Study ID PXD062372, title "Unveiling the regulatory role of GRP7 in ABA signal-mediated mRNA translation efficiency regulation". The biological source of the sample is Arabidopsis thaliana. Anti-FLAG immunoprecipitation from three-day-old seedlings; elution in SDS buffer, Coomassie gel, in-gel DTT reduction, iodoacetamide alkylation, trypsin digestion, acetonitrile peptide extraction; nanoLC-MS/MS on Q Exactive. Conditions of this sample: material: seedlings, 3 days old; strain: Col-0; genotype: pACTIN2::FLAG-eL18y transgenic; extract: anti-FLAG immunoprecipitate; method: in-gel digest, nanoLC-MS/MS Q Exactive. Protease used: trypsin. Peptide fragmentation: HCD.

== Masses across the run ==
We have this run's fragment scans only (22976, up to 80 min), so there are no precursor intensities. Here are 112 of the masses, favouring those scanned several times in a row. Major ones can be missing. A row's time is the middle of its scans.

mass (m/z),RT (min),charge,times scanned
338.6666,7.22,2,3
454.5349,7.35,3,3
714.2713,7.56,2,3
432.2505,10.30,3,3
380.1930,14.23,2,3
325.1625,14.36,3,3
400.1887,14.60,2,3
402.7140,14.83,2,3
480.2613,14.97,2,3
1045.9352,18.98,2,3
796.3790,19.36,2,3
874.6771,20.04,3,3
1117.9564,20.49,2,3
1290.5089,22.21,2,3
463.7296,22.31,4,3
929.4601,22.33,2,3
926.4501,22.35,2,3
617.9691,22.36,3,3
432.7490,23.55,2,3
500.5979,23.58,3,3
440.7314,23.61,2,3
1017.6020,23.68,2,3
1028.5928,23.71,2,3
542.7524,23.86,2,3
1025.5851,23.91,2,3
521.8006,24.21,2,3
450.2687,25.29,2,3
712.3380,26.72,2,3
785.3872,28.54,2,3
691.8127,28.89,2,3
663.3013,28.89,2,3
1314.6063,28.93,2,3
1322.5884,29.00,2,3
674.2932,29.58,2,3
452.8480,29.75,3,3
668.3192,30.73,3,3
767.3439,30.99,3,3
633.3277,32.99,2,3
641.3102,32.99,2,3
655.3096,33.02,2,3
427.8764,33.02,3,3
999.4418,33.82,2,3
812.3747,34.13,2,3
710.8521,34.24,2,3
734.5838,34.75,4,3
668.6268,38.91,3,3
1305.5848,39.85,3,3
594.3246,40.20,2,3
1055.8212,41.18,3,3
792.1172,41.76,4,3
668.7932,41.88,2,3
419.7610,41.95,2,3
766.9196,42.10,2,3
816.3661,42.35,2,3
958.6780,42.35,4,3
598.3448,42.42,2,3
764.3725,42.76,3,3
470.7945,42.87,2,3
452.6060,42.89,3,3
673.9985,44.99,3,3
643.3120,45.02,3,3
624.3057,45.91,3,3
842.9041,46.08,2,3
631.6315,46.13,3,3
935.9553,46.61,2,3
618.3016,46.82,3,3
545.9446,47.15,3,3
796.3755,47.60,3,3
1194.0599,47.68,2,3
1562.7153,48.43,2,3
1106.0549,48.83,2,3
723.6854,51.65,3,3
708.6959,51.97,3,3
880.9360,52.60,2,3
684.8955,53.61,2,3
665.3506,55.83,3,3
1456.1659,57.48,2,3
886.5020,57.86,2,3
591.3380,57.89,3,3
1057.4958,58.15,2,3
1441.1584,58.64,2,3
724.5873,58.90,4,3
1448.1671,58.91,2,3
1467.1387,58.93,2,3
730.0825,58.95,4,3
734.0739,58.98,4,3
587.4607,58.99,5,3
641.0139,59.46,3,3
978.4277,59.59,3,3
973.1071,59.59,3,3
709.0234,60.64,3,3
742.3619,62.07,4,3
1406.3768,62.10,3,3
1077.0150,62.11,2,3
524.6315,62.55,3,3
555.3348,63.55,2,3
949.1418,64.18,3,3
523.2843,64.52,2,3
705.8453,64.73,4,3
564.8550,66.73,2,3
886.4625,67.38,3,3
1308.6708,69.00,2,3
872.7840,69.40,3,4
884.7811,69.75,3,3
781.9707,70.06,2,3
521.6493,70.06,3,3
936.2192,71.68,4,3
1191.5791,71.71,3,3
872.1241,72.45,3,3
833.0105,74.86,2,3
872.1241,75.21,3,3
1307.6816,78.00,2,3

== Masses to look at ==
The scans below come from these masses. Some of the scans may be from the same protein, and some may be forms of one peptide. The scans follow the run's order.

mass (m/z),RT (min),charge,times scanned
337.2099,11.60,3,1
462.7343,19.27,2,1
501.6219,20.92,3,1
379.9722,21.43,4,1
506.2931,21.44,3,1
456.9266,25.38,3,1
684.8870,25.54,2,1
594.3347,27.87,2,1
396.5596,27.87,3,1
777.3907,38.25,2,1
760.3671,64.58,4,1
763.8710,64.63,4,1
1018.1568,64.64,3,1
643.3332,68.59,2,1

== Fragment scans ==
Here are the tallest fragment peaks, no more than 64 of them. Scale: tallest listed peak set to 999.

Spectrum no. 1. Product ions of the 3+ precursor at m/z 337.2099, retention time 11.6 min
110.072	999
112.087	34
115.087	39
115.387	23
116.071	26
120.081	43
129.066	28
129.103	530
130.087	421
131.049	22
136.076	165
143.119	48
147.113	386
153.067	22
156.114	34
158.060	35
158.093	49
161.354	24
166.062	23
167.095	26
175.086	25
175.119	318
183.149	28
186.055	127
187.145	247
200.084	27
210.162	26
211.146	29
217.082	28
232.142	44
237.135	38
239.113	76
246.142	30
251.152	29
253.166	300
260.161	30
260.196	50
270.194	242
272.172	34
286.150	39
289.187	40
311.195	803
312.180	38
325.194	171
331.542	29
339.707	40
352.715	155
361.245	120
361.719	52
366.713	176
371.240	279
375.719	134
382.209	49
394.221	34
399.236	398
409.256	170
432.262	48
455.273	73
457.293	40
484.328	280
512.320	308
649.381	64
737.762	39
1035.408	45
Possible peptides:
  LRELHTLK (almost certain)
Assignments:
110.072 → imm(H)
129.103 → y1-H2O
130.087 → y1-NH3
399.236 → b3
147.113 → y1
512.320 → b4
253.166 → b2-NH3
484.328 → a4
371.240 → a3
270.194 → b2
366.713 → b6-H2O^2
325.194 → b5^2
375.719 → b6^2
361.245 → y3
239.113 → int. HT
649.381 → b5
361.719 → y6-H2O^2
260.196 → y2
382.209 → b3-NH3
432.262 → b7^2
286.150 → int. RE
112.087 → imm(R-NH3)
251.152 → int. LH

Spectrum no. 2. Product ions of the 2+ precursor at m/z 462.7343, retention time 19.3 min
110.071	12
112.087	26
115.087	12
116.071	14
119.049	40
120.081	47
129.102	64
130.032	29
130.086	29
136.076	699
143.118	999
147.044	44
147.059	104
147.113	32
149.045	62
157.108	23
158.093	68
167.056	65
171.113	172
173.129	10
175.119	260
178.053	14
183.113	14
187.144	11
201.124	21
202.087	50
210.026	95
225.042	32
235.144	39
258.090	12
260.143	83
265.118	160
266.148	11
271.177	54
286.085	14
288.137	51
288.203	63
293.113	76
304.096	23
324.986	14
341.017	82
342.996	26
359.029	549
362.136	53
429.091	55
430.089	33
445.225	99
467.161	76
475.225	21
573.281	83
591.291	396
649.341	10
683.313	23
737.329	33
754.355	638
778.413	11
Possible peptides:
  AVYE[Methyl]C[Carbamidomethyl]LR (highly likely)
Assignments:
143.118 → a2
136.076 → imm(Y)
754.355 → y5
591.291 → y4
175.119 → y1
171.113 → b2
573.281 → y4-H2O
467.161 → int. YE[Methyl]C[Carbamidomethyl]
158.093 → y1-NH3
288.203 → y2
271.177 → y2-NH3
737.329 → y5-NH3
112.087 → imm(R-NH3)
157.108 → y1-H2O
304.096 → int. E[Methyl]C[Carbamidomethyl]
286.085 → int. E[Methyl]C[Carbamidomethyl]-H2O

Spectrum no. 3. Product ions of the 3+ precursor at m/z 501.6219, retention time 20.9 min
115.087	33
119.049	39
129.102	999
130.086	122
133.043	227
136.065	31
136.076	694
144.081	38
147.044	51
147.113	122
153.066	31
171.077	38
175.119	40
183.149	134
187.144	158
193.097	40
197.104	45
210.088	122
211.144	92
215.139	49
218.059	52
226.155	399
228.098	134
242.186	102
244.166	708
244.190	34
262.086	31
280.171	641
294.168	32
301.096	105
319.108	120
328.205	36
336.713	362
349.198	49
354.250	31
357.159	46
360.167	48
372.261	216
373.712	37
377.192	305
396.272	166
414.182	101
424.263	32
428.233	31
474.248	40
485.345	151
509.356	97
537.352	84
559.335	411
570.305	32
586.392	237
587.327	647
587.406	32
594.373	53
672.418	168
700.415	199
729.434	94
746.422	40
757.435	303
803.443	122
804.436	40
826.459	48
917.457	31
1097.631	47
Possible peptides:
  YGRPLLGC[Carbamidomethyl]TIKPK (almost certain)
Assignments:
129.102 → y1-H2O
244.166 → y2
136.076 → imm(Y)
587.327 → b5
559.335 → a5
226.155 → y2-H2O
377.192 → b3
757.435 → b7
586.392 → y5
133.043 → imm(C(cam))
372.261 → y3
700.415 → b6
672.418 → a6
187.144 → int. TI-CO
485.345 → y4
183.149 → int. PL-CO
147.113 → y1
130.086 → y1-NH3
803.443 → y7
319.108 → int. GC[Carbamidomethyl]T
301.096 → int. GC[Carbamidomethyl]T-H2O
242.186 → int. IK
211.144 → int. PL
218.059 → int. GC[Carbamidomethyl]
215.139 → int. TI
349.198 → a3
360.167 → b3-NH3
746.422 → y6
474.248 → b4
193.097 → a2
373.712 → y6^2
294.168 → b5^2
570.305 → b5-NH3
424.263 → int. GRPL
917.457 → b8
262.086 → int. C[Carbamidomethyl]T
354.250 → y3-H2O

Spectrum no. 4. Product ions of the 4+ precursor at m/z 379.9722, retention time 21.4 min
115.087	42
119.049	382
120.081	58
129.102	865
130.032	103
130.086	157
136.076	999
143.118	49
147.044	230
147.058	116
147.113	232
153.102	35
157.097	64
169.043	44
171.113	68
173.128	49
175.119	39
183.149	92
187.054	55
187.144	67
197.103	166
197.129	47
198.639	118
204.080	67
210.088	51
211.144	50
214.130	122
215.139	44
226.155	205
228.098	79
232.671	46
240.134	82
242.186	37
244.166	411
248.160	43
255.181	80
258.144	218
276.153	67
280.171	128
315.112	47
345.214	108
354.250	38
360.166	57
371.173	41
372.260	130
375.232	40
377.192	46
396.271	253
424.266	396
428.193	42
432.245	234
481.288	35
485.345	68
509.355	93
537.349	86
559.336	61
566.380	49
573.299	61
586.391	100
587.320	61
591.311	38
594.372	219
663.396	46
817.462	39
Relative to scan 3, this peptide measures about 14.02 Da heavier. Shared peaks include that scan's b3, y1, y2, y3, y4 and y5. Shifted by that mass: that scan's y7 to 817.462.
Possible peptides:
  YGRPLLGC[Propionamide]TIKPK (more likely than not)
Assignments:
136.076 → imm(Y)
129.102 → y1-H2O
244.166 → y2
424.266 → int. GRPL
147.113 → y1
226.155 → y2-H2O
130.086 → y1-NH3
372.260 → y3
586.391 → y5
485.345 → y4
360.166 → b3-NH3
377.192 → b3
817.462 → y7
354.250 → y3-H2O

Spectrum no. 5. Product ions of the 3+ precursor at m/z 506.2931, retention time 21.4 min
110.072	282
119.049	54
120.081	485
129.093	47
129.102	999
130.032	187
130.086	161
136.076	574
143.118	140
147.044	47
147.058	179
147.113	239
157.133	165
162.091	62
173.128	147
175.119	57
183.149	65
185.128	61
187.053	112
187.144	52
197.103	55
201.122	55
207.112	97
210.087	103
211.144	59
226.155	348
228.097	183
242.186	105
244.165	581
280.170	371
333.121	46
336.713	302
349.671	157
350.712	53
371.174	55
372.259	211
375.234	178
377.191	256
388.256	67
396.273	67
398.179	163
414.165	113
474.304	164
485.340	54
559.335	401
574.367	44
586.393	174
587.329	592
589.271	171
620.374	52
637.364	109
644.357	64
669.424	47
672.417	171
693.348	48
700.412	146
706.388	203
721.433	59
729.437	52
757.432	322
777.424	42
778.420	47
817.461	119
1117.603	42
Relative to scan 3, this peptide measures about 14.01 Da heavier. Recurring here: scan 3's b5, b6, b7, y1, y2, y3, y4 and y5. Shifted by that mass: scan 3's y7 to 817.461.
Possible peptides:
  YGRPLLGC[Propionamide]TIKPK (highly likely)
Assignments:
129.102 → y1-H2O
587.329 → b5
244.165 → y2
136.076 → imm(Y)
559.335 → a5
226.155 → y2-H2O
757.432 → b7
377.191 → b3
147.113 → y1
372.259 → y3
586.393 → y5
672.417 → a6
130.086 → y1-NH3
700.412 → b6
817.461 → y7
637.364 → b11^2
485.340 → y4
350.712 → b6^2
729.437 → a7
333.121 → int. GC[Propionamide]T

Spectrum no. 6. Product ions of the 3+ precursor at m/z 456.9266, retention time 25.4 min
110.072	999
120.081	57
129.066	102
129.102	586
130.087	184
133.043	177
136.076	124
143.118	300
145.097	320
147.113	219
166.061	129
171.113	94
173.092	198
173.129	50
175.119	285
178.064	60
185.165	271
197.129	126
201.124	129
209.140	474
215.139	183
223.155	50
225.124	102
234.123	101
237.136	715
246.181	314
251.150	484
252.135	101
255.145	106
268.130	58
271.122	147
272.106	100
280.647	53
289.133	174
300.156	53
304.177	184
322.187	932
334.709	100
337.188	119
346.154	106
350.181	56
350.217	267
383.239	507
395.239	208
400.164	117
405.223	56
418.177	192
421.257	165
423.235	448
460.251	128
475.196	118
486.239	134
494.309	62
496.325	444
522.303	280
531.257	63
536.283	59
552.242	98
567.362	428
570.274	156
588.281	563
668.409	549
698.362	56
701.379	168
Possible peptides:
  C[Carbamidomethyl]KELGITAIHVK (almost certain)
Assignments:
110.072 → imm(H)
322.187 → int. AIH
129.102 → y1-H2O
588.281 → b5
668.409 → y6
383.239 → y3
423.235 → int. TAIH
496.325 → y4
567.362 → y5
246.181 → y2
350.217 → int. IHV
147.113 → y1
418.177 → b3
130.087 → y1-NH3
133.043 → a1
289.133 → b2
421.257 → int. AIHV
570.274 → b5-H2O
271.122 → b2-H2O
400.164 → b3-H2O
272.106 → b2-NH3
334.709 → y6^2
531.257 → b4
300.156 → int. ELG

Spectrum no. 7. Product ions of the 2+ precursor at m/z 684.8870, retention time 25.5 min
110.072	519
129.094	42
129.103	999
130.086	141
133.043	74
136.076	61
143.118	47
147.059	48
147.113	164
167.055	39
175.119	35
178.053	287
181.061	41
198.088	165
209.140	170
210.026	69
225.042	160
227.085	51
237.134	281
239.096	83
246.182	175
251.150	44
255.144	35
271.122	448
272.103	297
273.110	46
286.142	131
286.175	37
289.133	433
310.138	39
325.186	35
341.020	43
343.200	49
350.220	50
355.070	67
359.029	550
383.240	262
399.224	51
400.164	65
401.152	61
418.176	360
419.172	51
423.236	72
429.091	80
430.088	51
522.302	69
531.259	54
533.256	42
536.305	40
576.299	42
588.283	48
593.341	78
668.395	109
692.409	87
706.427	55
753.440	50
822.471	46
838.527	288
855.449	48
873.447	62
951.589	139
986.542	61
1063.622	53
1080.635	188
Same neutral mass as scan 6, at another charge and at about the same time. Recurring here: scan 6's b2, b3, b4, b5, y1, y2 and y3.
Possible peptides:
  C[Carbamidomethyl]KELGITAIHVK (almost certain)
Assignments:
129.103 → y1-H2O
110.072 → imm(H)
271.122 → b2-H2O
289.133 → b2
418.176 → b3
272.103 → b2-NH3
237.134 → int. HV
383.240 → y3
1080.635 → y10
246.182 → y2
209.140 → int. HV-CO
147.113 → y1
130.086 → y1-NH3
951.589 → y9
133.043 → a1
423.236 → int. TAIH
400.164 → b3-H2O
873.447 → b8
986.542 → b9
401.152 → b3-NH3
531.259 → b4
1063.622 → y10-NH3
350.220 → int. IHV
343.200 → int. GITA
855.449 → b8-H2O
588.283 → b5
251.150 → int. IH
286.175 → int. ITA

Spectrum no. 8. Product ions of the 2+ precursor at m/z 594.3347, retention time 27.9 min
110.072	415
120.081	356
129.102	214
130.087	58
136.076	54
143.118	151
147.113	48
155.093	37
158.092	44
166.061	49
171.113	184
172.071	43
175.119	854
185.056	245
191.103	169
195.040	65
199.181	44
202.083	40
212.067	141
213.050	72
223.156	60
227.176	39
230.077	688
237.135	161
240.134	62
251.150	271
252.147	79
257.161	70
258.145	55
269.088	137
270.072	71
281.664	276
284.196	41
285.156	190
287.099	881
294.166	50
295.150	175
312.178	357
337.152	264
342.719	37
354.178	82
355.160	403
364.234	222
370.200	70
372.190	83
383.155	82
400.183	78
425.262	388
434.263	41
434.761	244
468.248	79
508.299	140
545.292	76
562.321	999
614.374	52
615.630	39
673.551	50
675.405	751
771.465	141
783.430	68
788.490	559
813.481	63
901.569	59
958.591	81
Possible peptides:
  DNGLLLHIHR (almost certain)
Assignments:
562.321 → y4
287.099 → b3
175.119 → y1
675.405 → y5
230.077 → b2
788.490 → y6
110.072 → imm(H)
425.262 → y3
312.178 → y2
251.150 → int. LH
364.234 → int. LLH
285.156 → int. NGL
171.113 → int. GL
295.150 → y2-NH3
143.118 → int. GL-CO
212.067 → b2-H2O
771.465 → y6-NH3
269.088 → b3-H2O
372.190 → a4
383.155 → b4-NH3
958.591 → y8
400.183 → b4
545.292 → y4-NH3
213.050 → b2-NH3
270.072 → b3-NH3
223.156 → int. LH-CO
901.569 → y7
294.166 → y2-H2O
158.092 → y1-NH3
199.181 → int. LL-CO
172.071 → int. NG
284.196 → int. GLL
202.083 → a2
227.176 → int. LL

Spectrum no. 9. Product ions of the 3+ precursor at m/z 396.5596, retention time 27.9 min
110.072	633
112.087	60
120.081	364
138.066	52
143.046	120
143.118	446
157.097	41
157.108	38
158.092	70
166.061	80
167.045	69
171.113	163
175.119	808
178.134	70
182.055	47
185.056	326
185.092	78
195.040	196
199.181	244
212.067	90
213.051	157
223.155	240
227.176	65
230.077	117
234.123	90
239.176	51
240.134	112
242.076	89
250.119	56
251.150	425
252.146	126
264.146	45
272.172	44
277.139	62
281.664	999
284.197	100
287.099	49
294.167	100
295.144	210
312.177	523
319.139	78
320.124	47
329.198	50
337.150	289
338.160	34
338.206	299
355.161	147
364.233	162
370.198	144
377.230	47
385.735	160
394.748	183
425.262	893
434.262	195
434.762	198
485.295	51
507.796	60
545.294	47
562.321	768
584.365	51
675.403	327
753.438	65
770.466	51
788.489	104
Same neutral mass as scan 8, in a different charge state and at about the same time. The peaks in common include that scan's b2, b3, y1, y2, y3, y4, y5 and y6.
Possible peptides:
  DNGLLLHIHR (almost certain)
Assignments:
281.664 → y4^2
425.262 → y3
175.119 → y1
562.321 → y4
110.072 → imm(H)
312.177 → y2
143.118 → int. GL-CO
251.150 → int. LH
675.403 → y5
338.206 → y5^2
199.181 → int. LL-CO
223.155 → int. LH-CO
394.748 → y6^2
171.113 → int. GL
364.233 → int. LLH
213.051 → b2-NH3
230.077 → b2
788.489 → y6
284.197 → int. GLL
294.167 → y2-H2O
212.067 → b2-H2O
158.092 → y1-NH3
227.176 → int. LL
112.087 → imm(R-NH3)
287.099 → b3
545.294 → y4-NH3
157.108 → y1-H2O

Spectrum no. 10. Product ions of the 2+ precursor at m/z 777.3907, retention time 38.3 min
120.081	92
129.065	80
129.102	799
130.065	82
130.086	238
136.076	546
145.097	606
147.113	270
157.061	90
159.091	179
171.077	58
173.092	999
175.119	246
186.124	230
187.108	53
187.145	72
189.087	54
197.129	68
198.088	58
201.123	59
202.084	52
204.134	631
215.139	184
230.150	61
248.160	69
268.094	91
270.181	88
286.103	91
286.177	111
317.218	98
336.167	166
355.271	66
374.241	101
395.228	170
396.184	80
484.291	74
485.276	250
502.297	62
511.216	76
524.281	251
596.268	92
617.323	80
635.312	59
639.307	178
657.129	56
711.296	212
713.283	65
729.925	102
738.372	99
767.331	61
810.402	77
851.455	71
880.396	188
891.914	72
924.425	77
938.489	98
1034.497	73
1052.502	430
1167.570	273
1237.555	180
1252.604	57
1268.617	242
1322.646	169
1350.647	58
Possible peptides:
  HC[Carbamidomethyl]LGGILADDQGLGK (highly likely)
Assignments:
129.102 → y1-H2O
204.134 → y2
147.113 → y1
485.276 → y5-NH3
130.086 → y1-NH3
186.124 → y2-H2O
1237.555 → b12
1322.646 → a13
374.241 → y4
317.218 → y3
617.323 → y6
502.297 → y5
1350.647 → b13
187.108 → y2-NH3

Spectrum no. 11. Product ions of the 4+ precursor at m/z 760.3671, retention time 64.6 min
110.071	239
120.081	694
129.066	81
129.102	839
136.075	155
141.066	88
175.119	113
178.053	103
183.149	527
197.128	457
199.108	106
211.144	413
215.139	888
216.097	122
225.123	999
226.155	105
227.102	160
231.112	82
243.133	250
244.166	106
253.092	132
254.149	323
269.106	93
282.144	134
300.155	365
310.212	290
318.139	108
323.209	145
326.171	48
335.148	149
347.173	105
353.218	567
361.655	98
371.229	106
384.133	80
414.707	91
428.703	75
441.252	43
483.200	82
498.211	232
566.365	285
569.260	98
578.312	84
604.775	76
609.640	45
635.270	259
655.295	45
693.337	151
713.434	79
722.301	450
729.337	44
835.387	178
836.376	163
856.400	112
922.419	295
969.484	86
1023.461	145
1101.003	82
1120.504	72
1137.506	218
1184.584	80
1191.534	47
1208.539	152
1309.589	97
Possible peptides:
  ELGVPIVMHDYLTGGFTANTSLSHYC[Carbamidomethyl]R (almost certain)
Assignments:
225.123 → b2-H2O
215.139 → a2
120.081 → imm(F)
183.149 → int. PI-CO
197.128 → int. VP
722.301 → y5
211.144 → int. PI
300.155 → b3
254.149 → int. GVP
922.419 → y7
310.212 → int. VPI
635.270 → y4
243.133 → b2
110.071 → imm(H)
498.211 → y3
1137.506 → y9
835.387 → y6
836.376 → y15^2
136.075 → imm(Y)
1208.539 → y10
693.337 → int. PIVMHD
335.148 → y2
1023.461 → y8
282.144 → b3-H2O
253.092 → int. HD
216.097 → int. NT
175.119 → y1
318.139 → y4^2
361.655 → y5^2
569.260 → y9^2
1309.589 → y11
269.106 → int. MH
578.312 → int. PIVMH
483.200 → int. VMHD
384.133 → int. MHD
604.775 → y10^2
655.295 → y11^2
441.252 → int. PIVM

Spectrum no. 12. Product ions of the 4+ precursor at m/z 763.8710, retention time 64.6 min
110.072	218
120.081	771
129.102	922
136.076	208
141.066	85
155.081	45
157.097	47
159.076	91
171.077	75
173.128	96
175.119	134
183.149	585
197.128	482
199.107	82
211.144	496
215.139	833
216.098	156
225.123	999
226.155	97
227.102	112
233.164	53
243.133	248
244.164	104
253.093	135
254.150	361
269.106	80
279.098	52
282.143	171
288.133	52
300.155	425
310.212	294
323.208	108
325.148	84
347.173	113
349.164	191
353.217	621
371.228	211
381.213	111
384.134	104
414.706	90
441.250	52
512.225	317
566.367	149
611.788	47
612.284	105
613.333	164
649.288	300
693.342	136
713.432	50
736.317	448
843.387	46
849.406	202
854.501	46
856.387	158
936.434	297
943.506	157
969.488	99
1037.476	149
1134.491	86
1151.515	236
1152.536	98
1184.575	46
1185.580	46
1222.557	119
Relative to scan 11, this peptide measures about 14.02 Da heavier. Shared peaks include that scan's b2, b3 and y1. Shifted by that mass, divided by the ion's charge: scan 11's y2 to 349.164, y3 to 512.225, y4 to 649.288, y4^2 to 325.148, y5 to 736.317.
Possible peptides:
  ELGVPIVMHDYLTGGFTANTSLSHYC[Propionamide]R (highly likely)
Assignments:
225.123 → b2-H2O
129.102 → int. GV-CO
215.139 → a2
120.081 → imm(F)
183.149 → int. PI-CO
211.144 → int. PI
197.128 → int. VP
736.317 → y5
300.155 → b3
254.150 → int. GVP
512.225 → y3
649.288 → y4
936.434 → y7
310.212 → int. VPI
243.133 → b2
1151.515 → y9
110.072 → imm(H)
136.076 → imm(Y)
849.406 → y6
349.164 → y2
282.143 → b3-H2O
216.098 → int. NT
1037.476 → y8
693.342 → int. PIVMHD
253.093 → int. HD
175.119 → y1
1222.557 → y10
381.213 → b4-H2O
384.134 → int. MHD
159.076 → int. TG
1134.491 → y9-NH3
141.066 → int. TG-H2O
325.148 → y4^2
269.106 → int. MH
279.098 → int. DY
441.250 → int. PIVM
611.788 → y10^2
157.097 → int. GV
843.387 → y15^2

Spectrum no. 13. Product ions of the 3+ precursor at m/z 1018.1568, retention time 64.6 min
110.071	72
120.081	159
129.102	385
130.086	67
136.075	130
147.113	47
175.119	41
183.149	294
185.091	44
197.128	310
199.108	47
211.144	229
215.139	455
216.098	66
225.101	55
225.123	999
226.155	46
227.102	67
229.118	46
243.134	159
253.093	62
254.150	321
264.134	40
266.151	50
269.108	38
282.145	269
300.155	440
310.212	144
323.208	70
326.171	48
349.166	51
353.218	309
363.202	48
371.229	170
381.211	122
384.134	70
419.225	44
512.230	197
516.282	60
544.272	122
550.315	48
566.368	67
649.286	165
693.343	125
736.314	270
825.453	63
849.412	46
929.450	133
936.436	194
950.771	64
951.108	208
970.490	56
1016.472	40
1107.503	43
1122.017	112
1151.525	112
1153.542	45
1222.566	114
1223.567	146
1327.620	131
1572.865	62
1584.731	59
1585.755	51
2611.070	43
The same neutral mass as scan 12, in a different charge state and at about the same time. Recurring here: that scan's y2, y3, y4, y5, y6, y7, y9 and y10.
Possible peptides:
  ELGVPIVMHDYLTGGFTANTSLSHYC[Propionamide]R (highly likely)
Assignments:
225.123 → b2-H2O
215.139 → a2
300.155 → b3
254.150 → int. GVP
197.128 → int. VP
183.149 → int. PI-CO
736.314 → y5
282.145 → b3-H2O
211.144 → int. PI
512.230 → y3
936.436 → y7
649.286 → y4
120.081 → imm(F)
243.134 → b2
1223.567 → y10 isotope
310.212 → int. VPI
1327.620 → y23^2
136.075 → imm(Y)
693.343 → int. PIVMHD
381.211 → b4-H2O
1222.566 → y10
1151.525 → y9
110.071 → imm(H)
384.134 → int. MHD
216.098 → int. NT
253.093 → int. HD
1584.731 → y14
225.101 → int. SH
349.166 → y2
849.412 → y6
1107.503 → y19^2
175.119 → y1
269.108 → int. MH

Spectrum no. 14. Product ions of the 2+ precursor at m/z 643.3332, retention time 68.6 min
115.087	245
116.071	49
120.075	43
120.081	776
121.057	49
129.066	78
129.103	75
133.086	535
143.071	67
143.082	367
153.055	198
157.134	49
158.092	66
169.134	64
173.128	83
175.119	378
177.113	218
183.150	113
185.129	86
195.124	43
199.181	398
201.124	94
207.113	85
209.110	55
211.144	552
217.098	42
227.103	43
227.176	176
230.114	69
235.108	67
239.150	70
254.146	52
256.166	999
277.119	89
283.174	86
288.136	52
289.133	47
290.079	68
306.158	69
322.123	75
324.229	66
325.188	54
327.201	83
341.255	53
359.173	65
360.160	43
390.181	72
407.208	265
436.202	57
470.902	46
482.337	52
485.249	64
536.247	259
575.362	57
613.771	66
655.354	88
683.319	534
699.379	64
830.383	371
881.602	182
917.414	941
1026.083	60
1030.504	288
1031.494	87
Possible peptides:
  AALLSFFETMR (almost certain)
Assignments:
256.166 → b3
917.414 → y7
120.081 → imm(F)
683.319 → y5
199.181 → int. LL-CO
175.119 → y1
830.383 → y6
143.082 → b2
1030.504 → y8
407.208 → y3
536.247 → y4
115.087 → a2
227.176 → int. LL
201.124 → int. LS
277.119 → int. FE
185.129 → int. AL
207.113 → int. SF-CO
173.128 → int. LS-CO
390.181 → y3-NH3
306.158 → y2
235.108 → int. SF
158.092 → y1-NH3
157.134 → int. AL-CO
289.133 → y2-NH3
217.098 → int. SF-H2O

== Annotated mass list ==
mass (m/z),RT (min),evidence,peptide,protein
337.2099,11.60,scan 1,LRELHTLK,AHA2 (or a close relative)
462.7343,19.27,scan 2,AVYE[Methyl]C[Carbamidomethyl]LR,rbcL (or a close relative)
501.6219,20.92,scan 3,YGRPLLGC[Carbamidomethyl]TIKPK,rbcL
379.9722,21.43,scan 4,YGRPLLGC[Propionamide]TIKPK (uncertain),"rbcL, if the peptide is right"
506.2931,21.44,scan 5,YGRPLLGC[Propionamide]TIKPK,rbcL
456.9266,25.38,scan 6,C[Carbamidomethyl]KELGITAIHVK,RPS14C
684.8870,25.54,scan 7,C[Carbamidomethyl]KELGITAIHVK,RPS14C
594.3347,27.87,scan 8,DNGLLLHIHR,rbcL
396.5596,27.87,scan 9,DNGLLLHIHR,rbcL
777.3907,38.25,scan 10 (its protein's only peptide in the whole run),HC[Carbamidomethyl]LGGILADDQGLGK,Uncharacterized protein (A0A178VN41) (rests on one peptide)
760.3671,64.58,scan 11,ELGVPIVMHDYLTGGFTANTSLSHYC[Carbamidomethyl]R,rbcL
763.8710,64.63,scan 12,ELGVPIVMHDYLTGGFTANTSLSHYC[Propionamide]R,rbcL
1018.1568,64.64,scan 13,ELGVPIVMHDYLTGGFTANTSLSHYC[Propionamide]R,rbcL
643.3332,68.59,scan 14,AALLSFFETMR,HSD1

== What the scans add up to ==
- Scans 2, 3, 5, 8, 9, 11, 12 and 13: 4 peptides of Ribulose bisphosphate carboxylase large chain (rbcL, O03042). These scans cover residues 165-177, 188-194 and 259-295 of its 479 residues. 1 of the peptides could also come from a close relative. Scan 4 may belong here too.